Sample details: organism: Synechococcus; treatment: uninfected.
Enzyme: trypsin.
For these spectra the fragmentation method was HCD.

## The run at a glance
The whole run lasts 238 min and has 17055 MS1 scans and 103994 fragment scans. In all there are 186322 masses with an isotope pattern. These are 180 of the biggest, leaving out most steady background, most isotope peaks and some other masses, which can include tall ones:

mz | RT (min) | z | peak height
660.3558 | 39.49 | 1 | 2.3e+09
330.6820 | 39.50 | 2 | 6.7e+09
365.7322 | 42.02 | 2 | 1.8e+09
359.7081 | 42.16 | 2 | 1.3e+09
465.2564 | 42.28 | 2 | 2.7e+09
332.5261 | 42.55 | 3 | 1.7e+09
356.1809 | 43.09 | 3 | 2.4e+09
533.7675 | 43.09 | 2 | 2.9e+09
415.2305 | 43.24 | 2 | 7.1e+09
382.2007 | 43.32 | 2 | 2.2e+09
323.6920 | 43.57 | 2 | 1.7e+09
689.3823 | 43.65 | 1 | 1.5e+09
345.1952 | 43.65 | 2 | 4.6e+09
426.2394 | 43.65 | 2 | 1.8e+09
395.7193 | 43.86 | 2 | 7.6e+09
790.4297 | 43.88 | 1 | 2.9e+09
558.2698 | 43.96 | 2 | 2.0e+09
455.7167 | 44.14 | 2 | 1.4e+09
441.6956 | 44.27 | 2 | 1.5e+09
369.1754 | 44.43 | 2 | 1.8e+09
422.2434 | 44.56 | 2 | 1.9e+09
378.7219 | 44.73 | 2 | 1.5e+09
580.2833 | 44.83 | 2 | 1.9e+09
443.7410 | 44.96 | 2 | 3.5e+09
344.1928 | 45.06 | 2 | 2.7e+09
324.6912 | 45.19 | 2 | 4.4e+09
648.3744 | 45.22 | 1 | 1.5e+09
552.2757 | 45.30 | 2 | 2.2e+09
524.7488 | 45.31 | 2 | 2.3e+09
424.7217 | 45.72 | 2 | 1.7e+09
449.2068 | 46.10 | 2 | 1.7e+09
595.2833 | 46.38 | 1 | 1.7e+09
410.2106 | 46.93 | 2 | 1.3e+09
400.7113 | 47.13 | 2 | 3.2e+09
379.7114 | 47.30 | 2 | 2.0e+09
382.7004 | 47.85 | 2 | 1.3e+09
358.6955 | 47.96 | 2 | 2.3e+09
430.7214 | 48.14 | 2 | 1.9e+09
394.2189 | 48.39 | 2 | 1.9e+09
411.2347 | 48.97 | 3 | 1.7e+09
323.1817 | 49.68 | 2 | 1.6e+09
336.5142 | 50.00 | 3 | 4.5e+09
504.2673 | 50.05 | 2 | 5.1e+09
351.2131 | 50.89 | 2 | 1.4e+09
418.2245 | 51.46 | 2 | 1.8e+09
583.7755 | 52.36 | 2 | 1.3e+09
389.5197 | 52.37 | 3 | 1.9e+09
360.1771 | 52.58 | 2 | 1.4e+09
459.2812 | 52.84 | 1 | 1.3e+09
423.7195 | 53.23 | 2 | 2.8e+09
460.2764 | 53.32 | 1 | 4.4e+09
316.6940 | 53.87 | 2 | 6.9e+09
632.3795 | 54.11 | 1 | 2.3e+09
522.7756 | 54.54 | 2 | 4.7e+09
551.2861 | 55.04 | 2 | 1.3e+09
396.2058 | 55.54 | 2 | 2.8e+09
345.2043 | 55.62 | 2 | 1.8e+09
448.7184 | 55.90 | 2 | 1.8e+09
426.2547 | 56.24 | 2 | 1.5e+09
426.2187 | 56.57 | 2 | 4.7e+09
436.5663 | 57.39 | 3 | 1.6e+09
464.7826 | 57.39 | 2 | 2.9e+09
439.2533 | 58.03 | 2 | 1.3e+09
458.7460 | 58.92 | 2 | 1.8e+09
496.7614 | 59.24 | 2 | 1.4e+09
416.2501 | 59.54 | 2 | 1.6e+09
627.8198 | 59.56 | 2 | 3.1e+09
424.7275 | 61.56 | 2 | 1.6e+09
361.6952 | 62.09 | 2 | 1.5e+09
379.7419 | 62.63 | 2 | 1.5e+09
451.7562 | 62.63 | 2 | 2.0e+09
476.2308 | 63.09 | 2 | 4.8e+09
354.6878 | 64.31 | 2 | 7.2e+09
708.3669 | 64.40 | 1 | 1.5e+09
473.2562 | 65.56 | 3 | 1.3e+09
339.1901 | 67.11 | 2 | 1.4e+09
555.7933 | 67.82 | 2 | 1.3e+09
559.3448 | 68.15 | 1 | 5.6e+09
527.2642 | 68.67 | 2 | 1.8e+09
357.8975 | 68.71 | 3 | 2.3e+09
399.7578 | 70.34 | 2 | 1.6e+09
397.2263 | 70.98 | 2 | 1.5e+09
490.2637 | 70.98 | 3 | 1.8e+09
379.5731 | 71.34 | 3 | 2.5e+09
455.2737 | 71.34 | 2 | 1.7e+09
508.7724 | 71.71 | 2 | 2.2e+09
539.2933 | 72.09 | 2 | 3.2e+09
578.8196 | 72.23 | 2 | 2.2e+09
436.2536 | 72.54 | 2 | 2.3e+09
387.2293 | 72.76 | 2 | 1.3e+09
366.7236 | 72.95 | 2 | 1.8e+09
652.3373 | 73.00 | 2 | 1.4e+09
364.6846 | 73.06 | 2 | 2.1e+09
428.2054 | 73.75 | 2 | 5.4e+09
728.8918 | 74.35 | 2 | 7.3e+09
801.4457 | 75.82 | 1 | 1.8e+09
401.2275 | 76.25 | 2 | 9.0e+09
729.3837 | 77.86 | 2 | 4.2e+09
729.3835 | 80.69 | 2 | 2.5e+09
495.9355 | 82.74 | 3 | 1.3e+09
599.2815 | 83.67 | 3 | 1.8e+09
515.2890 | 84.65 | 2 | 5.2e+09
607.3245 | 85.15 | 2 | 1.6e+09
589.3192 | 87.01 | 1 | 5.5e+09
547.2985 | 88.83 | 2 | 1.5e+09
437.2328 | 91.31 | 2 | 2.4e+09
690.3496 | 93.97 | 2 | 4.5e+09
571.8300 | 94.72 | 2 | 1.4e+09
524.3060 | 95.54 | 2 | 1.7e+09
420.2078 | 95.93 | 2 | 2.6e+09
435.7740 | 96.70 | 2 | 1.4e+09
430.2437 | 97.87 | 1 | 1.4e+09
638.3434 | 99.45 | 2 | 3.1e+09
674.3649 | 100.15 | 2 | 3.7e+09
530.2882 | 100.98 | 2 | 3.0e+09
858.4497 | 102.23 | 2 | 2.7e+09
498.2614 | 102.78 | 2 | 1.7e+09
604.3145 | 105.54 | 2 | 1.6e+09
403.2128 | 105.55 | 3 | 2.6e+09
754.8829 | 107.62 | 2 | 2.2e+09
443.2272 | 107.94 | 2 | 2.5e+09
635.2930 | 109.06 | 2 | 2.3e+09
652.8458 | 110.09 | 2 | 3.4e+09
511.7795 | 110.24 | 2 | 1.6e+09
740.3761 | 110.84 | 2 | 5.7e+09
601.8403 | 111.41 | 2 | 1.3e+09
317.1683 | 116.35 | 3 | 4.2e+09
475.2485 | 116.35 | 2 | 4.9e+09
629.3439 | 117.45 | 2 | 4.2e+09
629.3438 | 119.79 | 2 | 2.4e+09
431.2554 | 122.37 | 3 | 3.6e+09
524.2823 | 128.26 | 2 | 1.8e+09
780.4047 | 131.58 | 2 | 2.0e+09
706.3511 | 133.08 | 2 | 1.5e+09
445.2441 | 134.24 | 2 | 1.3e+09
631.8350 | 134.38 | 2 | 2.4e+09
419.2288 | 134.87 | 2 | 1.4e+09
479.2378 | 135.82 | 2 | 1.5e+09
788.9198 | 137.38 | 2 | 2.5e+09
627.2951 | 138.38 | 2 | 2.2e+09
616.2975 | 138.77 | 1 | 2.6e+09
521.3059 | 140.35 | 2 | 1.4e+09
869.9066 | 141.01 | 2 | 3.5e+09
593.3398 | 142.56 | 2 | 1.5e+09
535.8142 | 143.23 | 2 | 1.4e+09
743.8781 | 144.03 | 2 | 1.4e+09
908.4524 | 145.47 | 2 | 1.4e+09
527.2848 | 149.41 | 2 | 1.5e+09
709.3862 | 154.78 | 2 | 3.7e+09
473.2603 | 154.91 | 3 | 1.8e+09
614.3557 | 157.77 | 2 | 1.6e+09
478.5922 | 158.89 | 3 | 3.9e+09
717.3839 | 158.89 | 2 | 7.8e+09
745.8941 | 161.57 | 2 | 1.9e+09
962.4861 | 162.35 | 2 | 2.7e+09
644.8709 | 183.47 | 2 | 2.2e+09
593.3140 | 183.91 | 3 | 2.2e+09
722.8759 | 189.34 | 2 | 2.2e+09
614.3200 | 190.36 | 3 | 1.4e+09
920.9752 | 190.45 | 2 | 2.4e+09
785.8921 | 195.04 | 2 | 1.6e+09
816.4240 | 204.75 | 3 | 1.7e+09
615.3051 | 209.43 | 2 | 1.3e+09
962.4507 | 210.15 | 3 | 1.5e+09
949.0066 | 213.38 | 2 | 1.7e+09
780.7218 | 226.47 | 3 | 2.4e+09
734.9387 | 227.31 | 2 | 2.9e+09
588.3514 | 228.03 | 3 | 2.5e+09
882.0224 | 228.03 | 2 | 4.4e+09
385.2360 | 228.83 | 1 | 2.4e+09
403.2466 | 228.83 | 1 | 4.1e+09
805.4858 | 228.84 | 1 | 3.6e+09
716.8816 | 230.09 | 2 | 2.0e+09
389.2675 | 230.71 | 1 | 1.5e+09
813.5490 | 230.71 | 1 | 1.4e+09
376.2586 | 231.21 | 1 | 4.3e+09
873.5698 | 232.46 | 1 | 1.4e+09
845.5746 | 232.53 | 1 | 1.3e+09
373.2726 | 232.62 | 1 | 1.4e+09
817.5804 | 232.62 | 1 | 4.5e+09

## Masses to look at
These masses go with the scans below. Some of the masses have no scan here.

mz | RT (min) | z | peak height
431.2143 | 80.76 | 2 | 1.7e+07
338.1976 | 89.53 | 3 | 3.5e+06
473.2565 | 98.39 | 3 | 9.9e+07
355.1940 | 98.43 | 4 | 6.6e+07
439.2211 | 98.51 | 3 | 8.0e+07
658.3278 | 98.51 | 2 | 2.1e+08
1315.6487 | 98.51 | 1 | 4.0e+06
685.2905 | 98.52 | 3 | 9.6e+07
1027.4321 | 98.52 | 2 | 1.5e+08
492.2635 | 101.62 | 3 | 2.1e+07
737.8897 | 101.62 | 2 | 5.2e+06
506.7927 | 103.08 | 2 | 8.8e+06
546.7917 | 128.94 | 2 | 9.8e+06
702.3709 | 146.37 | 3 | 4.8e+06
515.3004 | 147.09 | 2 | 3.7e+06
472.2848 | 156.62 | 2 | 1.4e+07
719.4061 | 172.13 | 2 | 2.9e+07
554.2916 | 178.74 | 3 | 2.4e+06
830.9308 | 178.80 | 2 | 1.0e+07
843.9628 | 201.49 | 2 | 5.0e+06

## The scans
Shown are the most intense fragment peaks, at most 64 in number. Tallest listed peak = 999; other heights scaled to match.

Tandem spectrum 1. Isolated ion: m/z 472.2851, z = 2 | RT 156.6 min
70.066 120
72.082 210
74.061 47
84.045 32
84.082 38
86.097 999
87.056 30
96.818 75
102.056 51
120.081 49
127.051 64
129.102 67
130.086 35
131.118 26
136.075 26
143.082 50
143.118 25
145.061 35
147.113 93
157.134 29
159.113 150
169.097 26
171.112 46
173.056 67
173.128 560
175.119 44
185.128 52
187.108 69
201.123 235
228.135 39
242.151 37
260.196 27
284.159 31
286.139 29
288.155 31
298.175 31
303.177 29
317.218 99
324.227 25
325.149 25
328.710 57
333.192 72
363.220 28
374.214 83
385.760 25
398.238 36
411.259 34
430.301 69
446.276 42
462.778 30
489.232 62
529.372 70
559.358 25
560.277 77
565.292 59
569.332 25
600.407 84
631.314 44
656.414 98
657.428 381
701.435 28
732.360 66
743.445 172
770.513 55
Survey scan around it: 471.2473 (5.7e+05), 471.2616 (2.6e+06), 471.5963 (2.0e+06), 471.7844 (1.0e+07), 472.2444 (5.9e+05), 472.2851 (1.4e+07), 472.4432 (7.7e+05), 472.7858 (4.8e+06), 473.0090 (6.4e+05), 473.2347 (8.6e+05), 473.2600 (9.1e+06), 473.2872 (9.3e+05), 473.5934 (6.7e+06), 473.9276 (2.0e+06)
Proposed peptide: SLSPLLWK
How sure: 99%
What each peak is:
70.066 120 imm(P)
72.082 210 ?
74.061 47 ?
84.045 32 ?
84.082 38 imm(K-NH3)
86.097 999 imm(L/I)
87.056 30 ?
96.818 75 ?
102.056 51 ?
120.081 49 ?
127.051 64 ?
129.102 67 y1-H2O
130.086 35 y1-NH3
131.118 26 ?
136.075 26 ?
143.082 50 ?
143.118 25 ?
145.061 35 ?
147.113 93 y1
157.134 29 ?
159.113 150 ?
169.097 26 ?
171.112 46 ?
173.056 67 ?
173.128 560 a2
175.119 44 ?
185.128 52 ?
187.108 69 ?
201.123 235 b2
228.135 39 ?
242.151 37 ?
260.196 27 ?
284.159 31 ?
286.139 29 ?
288.155 31 b3
298.175 31 int(LSP)
303.177 29 ?
317.218 99 ?
324.227 25 int(PLL)
325.149 25 ?
328.710 57 y5^2
333.192 72 y2
363.220 28 y6-H2O^2
374.214 83 ?
385.760 25 ?
398.238 36 ?
411.259 34 int(LSPL)
430.301 69 ?
446.276 42 y3
462.778 30 ?
489.232 62 ?
529.372 70 ?
559.358 25 y4
560.277 77 ?
565.292 59 ?
569.332 25 ?
600.407 84 ?
631.314 44 ?
656.414 98 y5
657.428 381 ?
701.435 28 ?
732.360 66 ?
743.445 172 y6
770.513 55 ?

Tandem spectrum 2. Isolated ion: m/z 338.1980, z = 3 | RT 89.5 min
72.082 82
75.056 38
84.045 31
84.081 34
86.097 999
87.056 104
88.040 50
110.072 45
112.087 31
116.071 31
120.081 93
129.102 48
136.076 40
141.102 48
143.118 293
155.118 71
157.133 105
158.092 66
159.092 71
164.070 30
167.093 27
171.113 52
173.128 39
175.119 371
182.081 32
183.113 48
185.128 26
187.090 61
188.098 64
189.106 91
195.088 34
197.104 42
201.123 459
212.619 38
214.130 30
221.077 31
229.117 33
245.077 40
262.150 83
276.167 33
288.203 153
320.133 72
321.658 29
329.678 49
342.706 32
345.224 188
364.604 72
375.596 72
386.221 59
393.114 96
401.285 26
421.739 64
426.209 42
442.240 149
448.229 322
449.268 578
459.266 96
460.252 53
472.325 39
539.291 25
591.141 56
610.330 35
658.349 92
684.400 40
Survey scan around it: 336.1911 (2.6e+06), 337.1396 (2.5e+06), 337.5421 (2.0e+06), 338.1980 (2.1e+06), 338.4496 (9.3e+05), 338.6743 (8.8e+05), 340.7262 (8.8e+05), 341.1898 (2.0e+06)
Proposed peptide: PSDAIALAVR
How sure: 45%
Could also be: ALAVLTDPGR, 15%
More than one sequence is compatible with the scan.
What each peak is under the best match:
72.082 82 imm(V)
75.056 38 ?
84.045 31 ?
84.081 34 ?
86.097 999 imm(L/I)
87.056 104 ?
88.040 50 imm(D)
110.072 45 ?
112.087 31 imm(R-NH3)
116.071 31 ?
120.081 93 ?
129.102 48 ?
136.076 40 ?
141.102 48 ?
143.118 293 ?
155.118 71 ?
157.133 105 ?
158.092 66 y1-NH3
159.092 71 ?
164.070 30 ?
167.093 27 ?
171.113 52 ?
173.128 39 ?
175.119 371 y1
182.081 32 ?
183.113 48 ?
185.128 26 ?
187.090 61 ?
188.098 64 ?
189.106 91 ?
195.088 34 ?
197.104 42 ?
201.123 459 ?
212.619 38 ?
214.130 30 ?
221.077 31 ?
229.117 33 ?
245.077 40 ?
262.150 83 ?
276.167 33 ?
288.203 153 ?
320.133 72 ?
321.658 29 ?
329.678 49 ?
342.706 32 ?
345.224 188 y3
364.604 72 ?
375.596 72 ?
386.221 59 ?
393.114 96 ?
401.285 26 ?
421.739 64 ?
426.209 42 ?
442.240 149 ?
448.229 322 ?
449.268 578 y9-H2O^2
459.266 96 ?
460.252 53 ?
472.325 39 ?
539.291 25 ?
591.141 56 ?
610.330 35 ?
658.349 92 ?
684.400 40 ?
Probably mixed in: LGRPDALLR (3+, m/z 337.54): b2 171.113, y2 288.203, y3 401.285, y4 472.325, b5 539.291, b6 610.330, y6 684.400

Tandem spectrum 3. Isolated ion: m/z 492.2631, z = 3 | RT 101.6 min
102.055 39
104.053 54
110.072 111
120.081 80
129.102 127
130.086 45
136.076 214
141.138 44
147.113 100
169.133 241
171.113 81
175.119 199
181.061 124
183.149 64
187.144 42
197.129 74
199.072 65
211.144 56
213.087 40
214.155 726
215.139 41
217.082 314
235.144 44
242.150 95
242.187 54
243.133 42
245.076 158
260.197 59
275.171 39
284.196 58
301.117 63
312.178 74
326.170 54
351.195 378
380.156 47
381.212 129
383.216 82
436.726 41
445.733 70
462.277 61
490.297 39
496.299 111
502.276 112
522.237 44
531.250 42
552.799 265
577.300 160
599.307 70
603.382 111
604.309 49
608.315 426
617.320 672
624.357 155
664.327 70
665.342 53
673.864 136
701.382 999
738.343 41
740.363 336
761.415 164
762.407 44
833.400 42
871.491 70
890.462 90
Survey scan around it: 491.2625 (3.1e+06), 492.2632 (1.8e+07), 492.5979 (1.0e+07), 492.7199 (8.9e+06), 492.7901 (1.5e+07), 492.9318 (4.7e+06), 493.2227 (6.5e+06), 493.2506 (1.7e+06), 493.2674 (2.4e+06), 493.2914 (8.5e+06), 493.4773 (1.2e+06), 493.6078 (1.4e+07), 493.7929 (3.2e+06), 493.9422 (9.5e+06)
Proposed peptide: [Carbamidomethyl]-AIETLEHQLAHR
How sure: 85%
What each peak is:
102.055 39 imm(E)
104.053 54 ?
110.072 111 imm(H)
120.081 80 ?
129.102 127 ?
130.086 45 ?
136.076 214 ?
141.138 44 ?
147.113 100 ?
169.133 241 ?
171.113 81 ?
175.119 199 y1
181.061 124 ?
183.149 64 ?
187.144 42 int(TL-CO)
197.129 74 int(TL-H2O)
199.072 65 ?
211.144 56 ?
213.087 40 ?
214.155 726 a2
215.139 41 int(TL)
217.082 314 ?
235.144 44 ?
242.150 95 b2
242.187 54 ?
243.133 42 int(IE)
245.076 158 ?
260.197 59 ?
275.171 39 ?
284.196 58 ?
301.117 63 ?
312.178 74 y2
326.170 54 ?
351.195 378 ?
380.156 47 ?
381.212 129 y6^2
383.216 82 y3
436.726 41 y7-H2O^2
445.733 70 y7^2
462.277 61 ?
490.297 39 ?
496.299 111 y4
502.276 112 y8^2
522.237 44 ?
531.250 42 ?
552.799 265 y9^2
577.300 160 ?
599.307 70 ?
603.382 111 ?
604.309 49 ?
608.315 426 y10-H2O^2
617.320 672 y10^2
624.357 155 y5
664.327 70 ?
665.342 53 ?
673.864 136 y11^2
701.382 999 ?
738.343 41 ?
740.363 336 ?
761.415 164 y6
762.407 44 ?
833.400 42 ?
871.491 70 ?
890.462 90 y7

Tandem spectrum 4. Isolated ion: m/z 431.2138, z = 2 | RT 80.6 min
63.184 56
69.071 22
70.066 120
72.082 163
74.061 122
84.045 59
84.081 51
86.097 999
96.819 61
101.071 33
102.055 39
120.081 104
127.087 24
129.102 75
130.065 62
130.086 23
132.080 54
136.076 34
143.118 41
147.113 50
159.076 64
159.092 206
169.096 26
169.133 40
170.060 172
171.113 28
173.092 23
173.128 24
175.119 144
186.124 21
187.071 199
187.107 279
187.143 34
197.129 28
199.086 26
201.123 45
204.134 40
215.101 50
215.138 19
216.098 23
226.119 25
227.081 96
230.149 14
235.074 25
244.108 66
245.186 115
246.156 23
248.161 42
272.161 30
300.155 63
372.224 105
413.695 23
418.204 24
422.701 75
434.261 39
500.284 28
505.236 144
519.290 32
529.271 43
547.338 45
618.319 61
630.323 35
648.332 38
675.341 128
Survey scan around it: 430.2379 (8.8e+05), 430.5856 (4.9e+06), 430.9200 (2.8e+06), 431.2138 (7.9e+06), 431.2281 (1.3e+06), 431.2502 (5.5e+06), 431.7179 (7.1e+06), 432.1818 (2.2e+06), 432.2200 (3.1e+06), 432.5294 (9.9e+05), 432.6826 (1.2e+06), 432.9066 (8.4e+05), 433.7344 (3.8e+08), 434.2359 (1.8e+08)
Proposed peptide: WGISQDR
How sure: 99%
What each peak is:
63.184 56 ?
69.071 22 ?
70.066 120 ?
72.082 163 ?
74.061 122 ?
84.045 59 imm(Q-NH3)
84.081 51 ?
86.097 999 imm(L/I)
96.819 61 ?
101.071 33 imm(Q)
102.055 39 ?
120.081 104 ?
127.087 24 ?
129.102 75 ?
130.065 62 ?
130.086 23 ?
132.080 54 ?
136.076 34 ?
143.118 41 ?
147.113 50 ?
159.076 64 ?
159.092 206 imm(W)
169.096 26 ?
169.133 40 ?
170.060 172 ?
171.113 28 ?
173.092 23 ?
173.128 24 ?
175.119 144 y1
186.124 21 ?
187.071 199 ?
187.107 279 ?
187.143 34 ?
197.129 28 ?
199.086 26 ?
201.123 45 ?
204.134 40 ?
215.101 50 ?
215.138 19 ?
216.098 23 ?
226.119 25 ?
227.081 96 ?
230.149 14 ?
235.074 25 ?
244.108 66 b2
245.186 115 ?
246.156 23 ?
248.161 42 ?
272.161 30 ?
300.155 63 ?
372.224 105 ?
413.695 23 ?
418.204 24 y3
422.701 75 precursor-NH3^2
434.261 39 ?
500.284 28 ?
505.236 144 y4
519.290 32 ?
529.271 43 ?
547.338 45 ?
618.319 61 y5
630.323 35 ?
648.332 38 ?
675.341 128 y6

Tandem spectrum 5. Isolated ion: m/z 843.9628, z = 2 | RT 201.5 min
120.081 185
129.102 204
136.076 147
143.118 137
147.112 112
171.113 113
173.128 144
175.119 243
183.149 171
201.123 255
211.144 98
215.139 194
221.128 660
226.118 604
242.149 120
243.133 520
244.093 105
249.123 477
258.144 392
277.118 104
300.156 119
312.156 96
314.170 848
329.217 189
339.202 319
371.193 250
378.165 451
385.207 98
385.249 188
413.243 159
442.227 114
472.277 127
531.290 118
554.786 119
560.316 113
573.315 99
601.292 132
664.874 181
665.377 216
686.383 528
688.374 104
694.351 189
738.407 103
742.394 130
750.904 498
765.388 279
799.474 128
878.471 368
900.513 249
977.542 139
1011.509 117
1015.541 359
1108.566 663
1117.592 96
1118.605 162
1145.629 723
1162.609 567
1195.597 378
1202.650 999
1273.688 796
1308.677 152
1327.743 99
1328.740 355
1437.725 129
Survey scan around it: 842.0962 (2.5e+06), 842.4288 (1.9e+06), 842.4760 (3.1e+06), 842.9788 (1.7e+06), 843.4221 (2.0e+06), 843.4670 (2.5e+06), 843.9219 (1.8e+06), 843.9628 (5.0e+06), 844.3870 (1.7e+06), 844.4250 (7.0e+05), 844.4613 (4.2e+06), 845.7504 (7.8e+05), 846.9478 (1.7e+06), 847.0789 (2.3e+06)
Proposed peptide: IEAVAGPAVLAYLNER as its M+1 isotope
How sure: 99%
What each peak is:
120.081 185 ?
129.102 204 ?
136.076 147 imm(Y)
143.118 137 ?
147.112 112 ?
171.113 113 ?
173.128 144 ?
175.119 243 y1
183.149 171 ?
201.123 255 ?
211.144 98 ?
215.139 194 a2
221.128 660 ?
226.118 604 int(AGP)
242.149 120 int(AVA)
243.133 520 b2
244.093 105 ?
249.123 477 ?
258.144 392 ?
277.118 104 ?
300.156 119 int(EAV)
312.156 96 ?
314.170 848 b3
329.217 189 ?
339.202 319 ?
371.193 250 int(EAVA)
378.165 451 ?
385.207 98 ?
385.249 188 ?
413.243 159 b4
442.227 114 ?
472.277 127 ?
531.290 118 y4
554.786 119 ?
560.316 113 ?
573.315 99 y10^2
601.292 132 ?
664.874 181 ?
665.377 216 ?
686.383 528 ?
688.374 104 ?
694.351 189 y5
738.407 103 ?
742.394 130 ?
750.904 498 ?
765.388 279 y6
799.474 128 ?
878.471 368 y7
900.513 249 ?
977.542 139 y8
1011.509 117 ?
1015.541 359 ?
1108.566 663 ?
1117.592 96 ?
1118.605 162 ?
1145.629 723 y10
1162.609 567 ?
1195.597 378 ?
1202.650 999 y11
1273.688 796 y12
1308.677 152 ?
1327.743 99 ?
1328.740 355 ?
1437.725 129 ?

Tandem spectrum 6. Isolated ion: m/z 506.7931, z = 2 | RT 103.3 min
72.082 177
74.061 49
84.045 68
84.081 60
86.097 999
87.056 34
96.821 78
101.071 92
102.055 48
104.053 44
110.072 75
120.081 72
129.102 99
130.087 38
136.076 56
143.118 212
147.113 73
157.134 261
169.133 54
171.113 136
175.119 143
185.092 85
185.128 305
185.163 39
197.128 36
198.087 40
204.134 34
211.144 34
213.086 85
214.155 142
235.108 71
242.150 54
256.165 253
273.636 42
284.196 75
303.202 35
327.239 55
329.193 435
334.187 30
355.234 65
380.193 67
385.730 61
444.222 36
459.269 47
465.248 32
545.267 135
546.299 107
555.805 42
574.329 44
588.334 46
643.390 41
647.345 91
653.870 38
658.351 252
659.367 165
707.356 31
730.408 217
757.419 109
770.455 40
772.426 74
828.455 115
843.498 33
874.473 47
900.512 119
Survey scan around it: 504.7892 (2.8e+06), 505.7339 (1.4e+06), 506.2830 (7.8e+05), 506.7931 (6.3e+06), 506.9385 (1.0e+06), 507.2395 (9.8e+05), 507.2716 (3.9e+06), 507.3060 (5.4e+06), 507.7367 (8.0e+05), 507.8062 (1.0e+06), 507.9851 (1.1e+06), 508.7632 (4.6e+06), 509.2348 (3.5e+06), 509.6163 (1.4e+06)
Proposed peptide: ALAVLTDPGR
How sure: 99%
What each peak is:
72.082 177 imm(V)
74.061 49 imm(T)
84.045 68 ?
84.081 60 ?
86.097 999 imm(L/I)
87.056 34 ?
96.821 78 ?
101.071 92 ?
102.055 48 ?
104.053 44 ?
110.072 75 ?
120.081 72 ?
129.102 99 ?
130.087 38 ?
136.076 56 ?
143.118 212 ?
147.113 73 ?
157.134 261 a2
169.133 54 ?
171.113 136 ?
175.119 143 y1
185.092 85 int(DP-CO)
185.128 305 b2
185.163 39 ?
197.128 36 ?
198.087 40 ?
204.134 34 ?
211.144 34 ?
213.086 85 int(DP)
214.155 142 ?
235.108 71 ?
242.150 54 ?
256.165 253 b3
273.636 42 ?
284.196 75 ?
303.202 35 ?
327.239 55 a4
329.193 435 y3
334.187 30 ?
355.234 65 b4
380.193 67 ?
385.730 61 ?
444.222 36 y4
459.269 47 ?
465.248 32 ?
545.267 135 y5
546.299 107 ?
555.805 42 ?
574.329 44 ?
588.334 46 ?
643.390 41 ?
647.345 91 ?
653.870 38 ?
658.351 252 y6
659.367 165 ?
707.356 31 ?
730.408 217 ?
757.419 109 y7
770.455 40 ?
772.426 74 ?
828.455 115 y8
843.498 33 ?
874.473 47 ?
900.512 119 ?
Probably mixed in: IGIAADAVGVK (2+, m/z 507.30): y1 147.113, b2 171.113, b3 284.196, y3 303.202, y6 588.334, y8 730.408, y9 843.498, y10 900.512

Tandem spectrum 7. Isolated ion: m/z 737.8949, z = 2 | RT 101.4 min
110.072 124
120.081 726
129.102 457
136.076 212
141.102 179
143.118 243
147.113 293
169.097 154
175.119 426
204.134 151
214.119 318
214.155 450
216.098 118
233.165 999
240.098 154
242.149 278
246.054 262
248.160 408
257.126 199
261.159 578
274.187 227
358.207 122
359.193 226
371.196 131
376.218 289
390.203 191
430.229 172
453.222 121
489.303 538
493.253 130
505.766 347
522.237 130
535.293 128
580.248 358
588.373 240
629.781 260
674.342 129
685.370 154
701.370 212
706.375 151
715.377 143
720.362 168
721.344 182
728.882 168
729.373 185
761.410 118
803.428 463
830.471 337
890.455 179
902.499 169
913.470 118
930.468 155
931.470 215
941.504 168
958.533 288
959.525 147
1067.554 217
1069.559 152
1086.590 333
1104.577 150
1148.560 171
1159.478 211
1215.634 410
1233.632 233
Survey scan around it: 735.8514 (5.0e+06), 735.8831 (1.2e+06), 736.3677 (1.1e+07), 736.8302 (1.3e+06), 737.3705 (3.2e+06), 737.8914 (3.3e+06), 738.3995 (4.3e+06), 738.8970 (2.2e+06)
Proposed peptide: no reliable match

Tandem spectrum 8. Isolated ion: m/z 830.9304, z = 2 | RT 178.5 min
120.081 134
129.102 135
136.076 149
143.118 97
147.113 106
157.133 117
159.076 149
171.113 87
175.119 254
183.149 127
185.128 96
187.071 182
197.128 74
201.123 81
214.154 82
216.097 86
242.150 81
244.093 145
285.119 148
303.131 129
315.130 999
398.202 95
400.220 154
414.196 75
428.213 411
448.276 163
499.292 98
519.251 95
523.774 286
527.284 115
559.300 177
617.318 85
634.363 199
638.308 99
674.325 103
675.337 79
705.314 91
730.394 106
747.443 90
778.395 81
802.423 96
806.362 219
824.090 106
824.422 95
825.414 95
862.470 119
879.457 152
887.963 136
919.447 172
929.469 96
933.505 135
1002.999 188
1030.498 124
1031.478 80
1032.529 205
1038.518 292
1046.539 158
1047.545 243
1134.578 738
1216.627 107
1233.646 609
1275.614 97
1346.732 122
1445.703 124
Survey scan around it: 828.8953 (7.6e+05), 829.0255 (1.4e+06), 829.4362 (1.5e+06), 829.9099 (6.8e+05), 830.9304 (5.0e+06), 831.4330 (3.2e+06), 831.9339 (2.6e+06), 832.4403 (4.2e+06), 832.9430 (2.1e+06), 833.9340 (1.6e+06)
Proposed peptide: ADQIVSNADIWSTLK
How sure: 99%
What each peak is:
120.081 134 ?
129.102 135 y1-H2O
136.076 149 ?
143.118 97 ?
147.113 106 y1
157.133 117 ?
159.076 149 a2
171.113 87 ?
175.119 254 ?
183.149 127 ?
185.128 96 ?
187.071 182 b2
197.128 74 ?
201.123 81 ?
214.154 82 int(QI-CO)
216.097 86 int(DQ-CO)
242.150 81 int(QI)
244.093 145 int(DQ)
285.119 148 ?
303.131 129 ?
315.130 999 b3
398.202 95 ?
400.220 154 a4
414.196 75 int(NADI)
428.213 411 b4
448.276 163 y4
499.292 98 ?
519.251 95 ?
523.774 286 ?
527.284 115 b5
559.300 177 ?
617.318 85 ?
634.363 199 ?
638.308 99 ?
674.325 103 ?
675.337 79 ?
705.314 91 ?
730.394 106 ?
747.443 90 y6
778.395 81 ?
802.423 96 ?
806.362 219 ?
824.090 106 ?
824.422 95 ?
825.414 95 ?
862.470 119 y7
879.457 152 ?
887.963 136 ?
919.447 172 ?
929.469 96 ?
933.505 135 y8
1002.999 188 ?
1030.498 124 ?
1031.478 80 ?
1032.529 205 ?
1038.518 292 ?
1046.539 158 ?
1047.545 243 y9
1134.578 738 y10
1216.627 107 y11-NH3
1233.646 609 y11
1275.614 97 ?
1346.732 122 y12
1445.703 124 ?

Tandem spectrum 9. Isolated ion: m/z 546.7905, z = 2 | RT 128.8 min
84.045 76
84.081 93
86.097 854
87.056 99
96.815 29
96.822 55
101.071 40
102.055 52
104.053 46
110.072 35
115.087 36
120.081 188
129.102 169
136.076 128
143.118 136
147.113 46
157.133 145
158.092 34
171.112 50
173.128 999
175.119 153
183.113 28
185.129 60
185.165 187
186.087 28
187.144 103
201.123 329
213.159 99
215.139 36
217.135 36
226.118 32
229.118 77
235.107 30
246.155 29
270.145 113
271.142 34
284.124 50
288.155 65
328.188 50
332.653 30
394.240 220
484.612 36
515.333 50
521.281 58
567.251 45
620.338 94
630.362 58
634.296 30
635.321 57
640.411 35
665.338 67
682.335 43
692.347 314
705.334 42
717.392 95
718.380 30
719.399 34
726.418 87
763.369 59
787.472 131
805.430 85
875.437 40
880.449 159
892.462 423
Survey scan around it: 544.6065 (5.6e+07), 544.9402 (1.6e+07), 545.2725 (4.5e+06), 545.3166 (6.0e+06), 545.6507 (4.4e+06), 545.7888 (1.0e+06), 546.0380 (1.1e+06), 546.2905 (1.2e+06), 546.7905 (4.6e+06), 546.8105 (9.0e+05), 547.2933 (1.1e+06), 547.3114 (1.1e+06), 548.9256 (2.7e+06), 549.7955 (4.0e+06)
Proposed peptide: SISLGNFQAR
How sure: 90%
What each peak is:
84.045 76 imm(Q-NH3)
84.081 93 ?
86.097 854 imm(L/I)
87.056 99 imm(N)
96.815 29 ?
96.822 55 ?
101.071 40 imm(Q)
102.055 52 ?
104.053 46 ?
110.072 35 ?
115.087 36 ?
120.081 188 imm(F)
129.102 169 ?
136.076 128 ?
143.118 136 int(LG-CO)
147.113 46 ?
157.133 145 ?
158.092 34 y1-NH3
171.112 50 int(LG)
173.128 999 a2
175.119 153 y1
183.113 28 b2-H2O
185.129 60 ?
185.165 187 ?
186.087 28 ?
187.144 103 ?
201.123 329 b2
213.159 99 ?
215.139 36 ?
217.135 36 ?
226.118 32 ?
229.118 77 ?
235.107 30 ?
246.155 29 y2
270.145 113 b3-H2O
271.142 34 ?
284.124 50 ?
288.155 65 b3
328.188 50 ?
332.653 30 ?
394.240 220 ?
484.612 36 ?
515.333 50 ?
521.281 58 y4
567.251 45 ?
620.338 94 ?
630.362 58 ?
634.296 30 ?
635.321 57 y5
640.411 35 ?
665.338 67 ?
682.335 43 ?
692.347 314 y6
705.334 42 ?
717.392 95 ?
718.380 30 ?
719.399 34 ?
726.418 87 ?
763.369 59 ?
787.472 131 ?
805.430 85 y7
875.437 40 y8-NH3
880.449 159 ?
892.462 423 y8

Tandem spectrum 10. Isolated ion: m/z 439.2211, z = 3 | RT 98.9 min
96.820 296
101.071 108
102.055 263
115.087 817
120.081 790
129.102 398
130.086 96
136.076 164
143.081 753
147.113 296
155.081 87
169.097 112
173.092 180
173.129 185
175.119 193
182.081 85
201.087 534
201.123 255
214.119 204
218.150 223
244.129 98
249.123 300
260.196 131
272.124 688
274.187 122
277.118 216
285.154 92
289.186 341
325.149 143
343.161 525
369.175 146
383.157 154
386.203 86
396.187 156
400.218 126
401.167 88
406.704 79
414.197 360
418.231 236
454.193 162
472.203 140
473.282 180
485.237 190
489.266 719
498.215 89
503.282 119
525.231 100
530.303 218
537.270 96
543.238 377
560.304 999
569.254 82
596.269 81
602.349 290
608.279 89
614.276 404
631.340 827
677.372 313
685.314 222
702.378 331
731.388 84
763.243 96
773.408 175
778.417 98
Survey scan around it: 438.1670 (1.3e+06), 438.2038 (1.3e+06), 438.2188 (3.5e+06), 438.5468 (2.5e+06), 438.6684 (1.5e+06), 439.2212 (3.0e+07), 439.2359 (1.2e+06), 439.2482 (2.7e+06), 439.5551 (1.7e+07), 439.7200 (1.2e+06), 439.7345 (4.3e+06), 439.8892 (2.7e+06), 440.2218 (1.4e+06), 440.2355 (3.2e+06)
Proposed peptide: AAAEAEAAAAAEAAK
How sure: 99%
What each peak is:
96.820 296 ?
101.071 108 ?
102.055 263 imm(E)
115.087 817 a2
120.081 790 ?
129.102 398 y1-H2O
130.086 96 y1-NH3
136.076 164 ?
143.081 753 b2
147.113 296 y1
155.081 87 ?
169.097 112 ?
173.092 180 int(AE-CO)
173.129 185 ?
175.119 193 ?
182.081 85 ?
201.087 534 int(AE)
201.123 255 y2-NH3
214.119 204 b3
218.150 223 y2
244.129 98 ?
249.123 300 ?
260.196 131 ?
272.124 688 int(AAE)
274.187 122 ?
277.118 216 ?
285.154 92 int(AAAA)
289.186 341 y3
325.149 143 b4-H2O
343.161 525 b4
369.175 146 ?
383.157 154 ?
386.203 86 a5
396.187 156 b5-H2O
400.218 126 y4-H2O
401.167 88 int(AEAE)
406.704 79 ?
414.197 360 b5
418.231 236 y4
454.193 162 ?
472.203 140 ?
473.282 180 ?
485.237 190 ?
489.266 719 y5
498.215 89 ?
503.282 119 ?
525.231 100 b6-H2O
530.303 218 ?
537.270 96 ?
543.238 377 b6
560.304 999 y6
569.254 82 ?
596.269 81 b7-H2O
602.349 290 ?
608.279 89 ?
614.276 404 b7
631.340 827 y7
677.372 313 ?
685.314 222 b8
702.378 331 y8
731.388 84 ?
763.243 96 ?
773.408 175 y9
778.417 98 ?

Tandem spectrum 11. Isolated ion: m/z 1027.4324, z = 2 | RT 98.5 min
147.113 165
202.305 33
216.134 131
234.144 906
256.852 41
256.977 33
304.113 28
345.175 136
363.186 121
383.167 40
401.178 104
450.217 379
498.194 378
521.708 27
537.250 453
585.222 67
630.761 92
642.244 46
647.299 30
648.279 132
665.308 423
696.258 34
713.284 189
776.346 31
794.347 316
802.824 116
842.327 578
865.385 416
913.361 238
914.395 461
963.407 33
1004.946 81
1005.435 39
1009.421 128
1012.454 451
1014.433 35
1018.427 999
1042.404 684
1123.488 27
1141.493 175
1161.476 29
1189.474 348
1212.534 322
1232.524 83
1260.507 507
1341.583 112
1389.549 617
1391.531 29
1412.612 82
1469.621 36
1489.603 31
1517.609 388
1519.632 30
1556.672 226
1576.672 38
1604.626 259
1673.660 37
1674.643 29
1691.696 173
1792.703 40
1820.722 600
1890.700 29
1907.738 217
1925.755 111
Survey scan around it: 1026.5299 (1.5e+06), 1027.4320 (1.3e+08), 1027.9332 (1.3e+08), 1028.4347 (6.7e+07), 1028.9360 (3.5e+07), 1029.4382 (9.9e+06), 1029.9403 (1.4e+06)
Proposed peptide: [Gln->pyro-Glu]-QDRDSGAEAEFAEQSSESK
How sure: 99%
What each peak is:
147.113 165 y1
202.305 33 ?
216.134 131 y2-H2O
234.144 906 y2
256.852 41 ?
256.977 33 ?
304.113 28 int(SSE)
345.175 136 y3-H2O
363.186 121 y3
383.167 40 b3
401.178 104 ?
450.217 379 y4
498.194 378 b4
521.708 27 b10^2
537.250 453 y5
585.222 67 b5
630.761 92 b12^2
642.244 46 b6
647.299 30 y6-H2O
648.279 132 y6-NH3
665.308 423 y6
696.258 34 b7-NH3
713.284 189 b7
776.346 31 y7-H2O
794.347 316 y7
802.824 116 b15^2
842.327 578 b8
865.385 416 y8
913.361 238 b9
914.395 461 y17^2
963.407 33 y18-NH3^2
1004.946 81 ?
1005.435 39 ?
1009.421 128 ?
1012.454 451 y9
1014.433 35 ?
1018.427 999 precursor-H2O^2
1042.404 684 b10
1123.488 27 y10-H2O
1141.493 175 y10
1161.476 29 a11
1189.474 348 b11
1212.534 322 y11
1232.524 83 ?
1260.507 507 b12
1341.583 112 y12
1389.549 617 b13
1391.531 29 ?
1412.612 82 y13
1469.621 36 y14
1489.603 31 ?
1517.609 388 b14
1519.632 30 ?
1556.672 226 y15
1576.672 38 ?
1604.626 259 b15
1673.660 37 b16-H2O
1674.643 29 b16-NH3
1691.696 173 ?
1792.703 40 ?
1820.722 600 b17
1890.700 29 b18-NH3
1907.738 217 b18
1925.755 111 ?

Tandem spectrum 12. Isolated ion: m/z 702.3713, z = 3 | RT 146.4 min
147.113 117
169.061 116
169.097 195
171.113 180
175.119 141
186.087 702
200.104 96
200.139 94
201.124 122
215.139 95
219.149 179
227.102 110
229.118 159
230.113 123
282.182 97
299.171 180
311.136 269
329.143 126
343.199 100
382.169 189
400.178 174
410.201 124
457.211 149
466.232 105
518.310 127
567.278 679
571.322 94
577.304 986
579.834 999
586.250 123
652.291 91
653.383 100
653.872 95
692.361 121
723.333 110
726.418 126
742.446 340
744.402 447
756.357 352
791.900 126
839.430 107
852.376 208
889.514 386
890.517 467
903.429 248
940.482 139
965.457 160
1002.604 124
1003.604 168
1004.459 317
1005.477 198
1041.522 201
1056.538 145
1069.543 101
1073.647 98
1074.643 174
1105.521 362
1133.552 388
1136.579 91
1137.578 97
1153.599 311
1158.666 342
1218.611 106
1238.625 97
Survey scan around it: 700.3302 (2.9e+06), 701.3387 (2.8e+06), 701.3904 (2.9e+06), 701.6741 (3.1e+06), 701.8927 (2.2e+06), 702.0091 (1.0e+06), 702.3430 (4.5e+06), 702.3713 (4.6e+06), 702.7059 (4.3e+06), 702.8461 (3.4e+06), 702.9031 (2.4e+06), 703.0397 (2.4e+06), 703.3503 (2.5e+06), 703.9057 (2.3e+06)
Proposed peptide: VVTLQANPEPPSQPEPFVR
How sure: 90%
What each peak is:
147.113 117 ?
169.061 116 ?
169.097 195 ?
171.113 180 ?
175.119 141 y1
186.087 702 ?
200.104 96 ?
200.139 94 ?
201.124 122 ?
215.139 95 ?
219.149 179 ?
227.102 110 ?
229.118 159 ?
230.113 123 ?
282.182 97 b3-H2O
299.171 180 ?
311.136 269 ?
329.143 126 ?
343.199 100 ?
382.169 189 ?
400.178 174 ?
410.201 124 ?
457.211 149 ?
466.232 105 ?
518.310 127 y4
567.278 679 ?
571.322 94 ?
577.304 986 y10^2
579.834 999 ?
586.250 123 ?
652.291 91 ?
653.383 100 ?
653.872 95 ?
692.361 121 ?
723.333 110 ?
726.418 126 b7
742.446 340 ?
744.402 447 y6
756.357 352 ?
791.900 126 ?
839.430 107 ?
852.376 208 ?
889.514 386 ?
890.517 467 ?
903.429 248 ?
940.482 139 ?
965.457 160 ?
1002.604 124 ?
1003.604 168 ?
1004.459 317 ?
1005.477 198 ?
1041.522 201 ?
1056.538 145 y9
1069.543 101 ?
1073.647 98 ?
1074.643 174 ?
1105.521 362 ?
1133.552 388 ?
1136.579 91 y10-NH3
1137.578 97 y10-NH3 iso1
1153.599 311 y10
1158.666 342 ?
1218.611 106 ?
1238.625 97 ?

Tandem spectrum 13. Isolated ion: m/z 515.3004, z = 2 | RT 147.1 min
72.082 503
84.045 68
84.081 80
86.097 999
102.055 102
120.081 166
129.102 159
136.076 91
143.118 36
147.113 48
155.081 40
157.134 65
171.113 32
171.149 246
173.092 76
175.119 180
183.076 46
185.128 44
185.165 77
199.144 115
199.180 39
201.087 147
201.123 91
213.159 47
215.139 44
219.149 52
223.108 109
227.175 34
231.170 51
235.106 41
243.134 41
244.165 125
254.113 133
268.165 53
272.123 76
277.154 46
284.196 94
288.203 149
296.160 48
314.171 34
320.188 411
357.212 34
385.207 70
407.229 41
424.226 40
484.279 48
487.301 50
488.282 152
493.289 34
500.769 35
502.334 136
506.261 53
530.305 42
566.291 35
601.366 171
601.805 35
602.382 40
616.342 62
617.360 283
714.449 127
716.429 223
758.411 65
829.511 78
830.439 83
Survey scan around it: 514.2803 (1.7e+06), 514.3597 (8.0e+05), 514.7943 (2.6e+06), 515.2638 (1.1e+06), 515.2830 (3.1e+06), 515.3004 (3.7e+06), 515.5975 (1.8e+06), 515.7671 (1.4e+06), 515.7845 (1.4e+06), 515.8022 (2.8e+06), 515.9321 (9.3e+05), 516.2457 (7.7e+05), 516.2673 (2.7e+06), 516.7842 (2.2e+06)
Proposed peptide: EAIVDTILR
How sure: 99%
What each peak is:
72.082 503 imm(V)
84.045 68 imm(E-H2O)
84.081 80 ?
86.097 999 imm(L/I)
102.055 102 a1
120.081 166 ?
129.102 159 ?
136.076 91 ?
143.118 36 ?
147.113 48 ?
155.081 40 ?
157.134 65 int(AI-CO)
171.113 32 ?
171.149 246 ?
173.092 76 a2
175.119 180 y1
183.076 46 b2-H2O
185.128 44 int(AI)
185.165 77 int(IV-CO)
199.144 115 ?
199.180 39 int(IL-CO)
201.087 147 b2
201.123 91 ?
213.159 47 int(IV)
215.139 44 int(TI)
219.149 52 ?
223.108 109 ?
227.175 34 int(IL)
231.170 51 ?
235.106 41 ?
243.134 41 ?
244.165 125 ?
254.113 133 ?
268.165 53 ?
272.123 76 ?
277.154 46 ?
284.196 94 int(AIV)
288.203 149 y2
296.160 48 b3-H2O
314.171 34 b3
320.188 411 ?
357.212 34 ?
385.207 70 ?
407.229 41 ?
424.226 40 ?
484.279 48 ?
487.301 50 ?
488.282 152 ?
493.289 34 ?
500.769 35 ?
502.334 136 y4
506.261 53 ?
530.305 42 ?
566.291 35 ?
601.366 171 ?
601.805 35 ?
602.382 40 ?
616.342 62 ?
617.360 283 y5
714.449 127 ?
716.429 223 y6
758.411 65 ?
829.511 78 y7
830.439 83 ?

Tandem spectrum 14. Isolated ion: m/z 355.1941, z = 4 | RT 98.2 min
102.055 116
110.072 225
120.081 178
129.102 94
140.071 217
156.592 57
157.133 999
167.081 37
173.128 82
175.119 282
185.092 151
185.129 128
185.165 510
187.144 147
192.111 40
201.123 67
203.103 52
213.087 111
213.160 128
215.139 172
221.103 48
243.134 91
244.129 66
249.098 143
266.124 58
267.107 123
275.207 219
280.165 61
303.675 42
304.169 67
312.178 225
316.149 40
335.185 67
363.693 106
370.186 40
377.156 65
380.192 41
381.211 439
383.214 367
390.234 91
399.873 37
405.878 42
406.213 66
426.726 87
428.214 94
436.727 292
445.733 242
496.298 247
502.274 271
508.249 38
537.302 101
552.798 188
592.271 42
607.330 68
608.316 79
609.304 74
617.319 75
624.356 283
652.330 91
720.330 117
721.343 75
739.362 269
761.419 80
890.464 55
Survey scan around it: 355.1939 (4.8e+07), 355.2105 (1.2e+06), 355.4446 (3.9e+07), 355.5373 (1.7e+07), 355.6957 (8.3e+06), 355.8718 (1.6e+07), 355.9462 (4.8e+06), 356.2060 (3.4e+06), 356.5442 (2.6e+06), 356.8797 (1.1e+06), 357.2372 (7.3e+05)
Against scan 3, the neutral mass is about 57.02 Da lighter. Shared peaks include scan 3's y5, y6, y6^2, y7, y7^2, y8^2, y9^2 and y10^2. Shifted by that mass: that scan's b2 to 185.129.
Proposed peptide: AIETLEHQLAHR
How sure: 99%
What each peak is:
102.055 116 imm(E)
110.072 225 imm(H)
120.081 178 ?
129.102 94 ?
140.071 217 ?
156.592 57 y2^2
157.133 999 a2
167.081 37 ?
173.128 82 ?
175.119 282 y1
185.092 151 ?
185.129 128 b2
185.165 510 ?
187.144 147 int(TL-CO)
192.111 40 y3^2
201.123 67 ?
203.103 52 ?
213.087 111 ?
213.160 128 ?
215.139 172 int(TL)
221.103 48 ?
243.134 91 int(IE)
244.129 66 ?
249.098 143 int(EH-H2O)
266.124 58 int(HQ)
267.107 123 int(EH)
275.207 219 ?
280.165 61 ?
303.675 42 ?
304.169 67 y5-NH3^2
312.178 225 y2
316.149 40 ?
335.185 67 y8^3
363.693 106 ?
370.186 40 ?
377.156 65 ?
380.192 41 int(LEH)
381.211 439 y6^2
383.214 367 y3
390.234 91 ?
399.873 37 ?
405.878 42 ?
406.213 66 ?
426.726 87 ?
428.214 94 ?
436.727 292 y7-H2O^2
445.733 242 y7^2
496.298 247 y4
502.274 271 y8^2
508.249 38 int(LEHQ)
537.302 101 ?
552.798 188 y9^2
592.271 42 ?
607.330 68 y5-NH3
608.316 79 y10-H2O^2
609.304 74 ?
617.319 75 y10^2
624.356 283 y5
652.330 91 ?
720.330 117 ?
721.343 75 ?
739.362 269 ?
761.419 80 y6
890.464 55 y7

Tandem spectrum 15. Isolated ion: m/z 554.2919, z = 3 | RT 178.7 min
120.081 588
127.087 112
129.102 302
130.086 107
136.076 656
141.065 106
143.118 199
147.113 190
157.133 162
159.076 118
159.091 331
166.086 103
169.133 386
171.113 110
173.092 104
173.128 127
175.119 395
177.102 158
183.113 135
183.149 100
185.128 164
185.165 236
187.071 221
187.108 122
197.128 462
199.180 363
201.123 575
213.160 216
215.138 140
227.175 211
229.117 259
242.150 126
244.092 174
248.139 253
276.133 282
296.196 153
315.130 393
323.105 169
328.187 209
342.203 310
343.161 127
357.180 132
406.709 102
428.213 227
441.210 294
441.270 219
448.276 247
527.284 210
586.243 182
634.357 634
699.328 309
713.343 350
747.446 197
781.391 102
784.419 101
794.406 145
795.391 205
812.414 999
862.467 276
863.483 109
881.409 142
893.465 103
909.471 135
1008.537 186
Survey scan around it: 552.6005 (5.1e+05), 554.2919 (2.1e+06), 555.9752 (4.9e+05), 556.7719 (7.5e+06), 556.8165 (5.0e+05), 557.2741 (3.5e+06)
The same neutral mass as scan 8, in a different charge state and at about the same time. Shared peaks include scan 8's b2, b3, b4, b5, y1, y4, y6 and y7.
Proposed peptide: ADQIVSNADIWSTLK
How sure: 99%
What each peak is:
120.081 588 ?
127.087 112 ?
129.102 302 y1-H2O
130.086 107 y1-NH3
136.076 656 ?
141.065 106 ?
143.118 199 ?
147.113 190 y1
157.133 162 ?
159.076 118 a2
159.091 331 imm(W)
166.086 103 ?
169.133 386 ?
171.113 110 ?
173.092 104 ?
173.128 127 ?
175.119 395 ?
177.102 158 ?
183.113 135 ?
183.149 100 ?
185.128 164 ?
185.165 236 ?
187.071 221 b2
187.108 122 ?
197.128 462 ?
199.180 363 ?
201.123 575 ?
213.160 216 ?
215.138 140 ?
227.175 211 ?
229.117 259 ?
242.150 126 ?
244.092 174 ?
248.139 253 ?
276.133 282 ?
296.196 153 ?
315.130 393 b3
323.105 169 ?
328.187 209 ?
342.203 310 ?
343.161 127 ?
357.180 132 ?
406.709 102 ?
428.213 227 b4
441.210 294 ?
441.270 219 ?
448.276 247 y4
527.284 210 b5
586.243 182 ?
634.357 634 y5
699.328 309 ?
713.343 350 ?
747.446 197 y6
781.391 102 b8-H2O
784.419 101 ?
794.406 145 ?
795.391 205 ?
812.414 999 ?
862.467 276 y7
863.483 109 ?
881.409 142 ?
893.465 103 ?
909.471 135 ?
1008.537 186 ?

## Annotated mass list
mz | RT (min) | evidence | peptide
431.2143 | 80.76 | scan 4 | WGISQDR
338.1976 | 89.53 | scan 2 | PSDAIALAVR (only a guess)
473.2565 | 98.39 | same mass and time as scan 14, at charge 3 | AIETLEHQLAHR
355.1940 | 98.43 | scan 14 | AIETLEHQLAHR
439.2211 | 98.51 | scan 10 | AAAEAEAAAAAEAAK
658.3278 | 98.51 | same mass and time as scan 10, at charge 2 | AAAEAEAAAAAEAAK
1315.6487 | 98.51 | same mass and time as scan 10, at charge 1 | AAAEAEAAAAAEAAK
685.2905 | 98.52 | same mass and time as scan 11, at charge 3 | [Gln->pyro-Glu]-QDRDSGAEAEFAEQSSESK
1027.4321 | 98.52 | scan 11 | [Gln->pyro-Glu]-QDRDSGAEAEFAEQSSESK
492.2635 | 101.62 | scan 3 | [Carbamidomethyl]-AIETLEHQLAHR
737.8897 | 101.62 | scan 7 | unknown
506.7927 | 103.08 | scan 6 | ALAVLTDPGR
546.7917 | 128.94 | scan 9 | SISLGNFQAR
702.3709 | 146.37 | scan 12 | VVTLQANPEPPSQPEPFVR
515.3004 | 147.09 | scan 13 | EAIVDTILR
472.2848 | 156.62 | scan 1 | SLSPLLWK
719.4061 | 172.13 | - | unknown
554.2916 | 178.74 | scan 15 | ADQIVSNADIWSTLK
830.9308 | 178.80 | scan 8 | ADQIVSNADIWSTLK
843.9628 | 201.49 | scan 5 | IEAVAGPAVLAYLNER as its M+1 isotope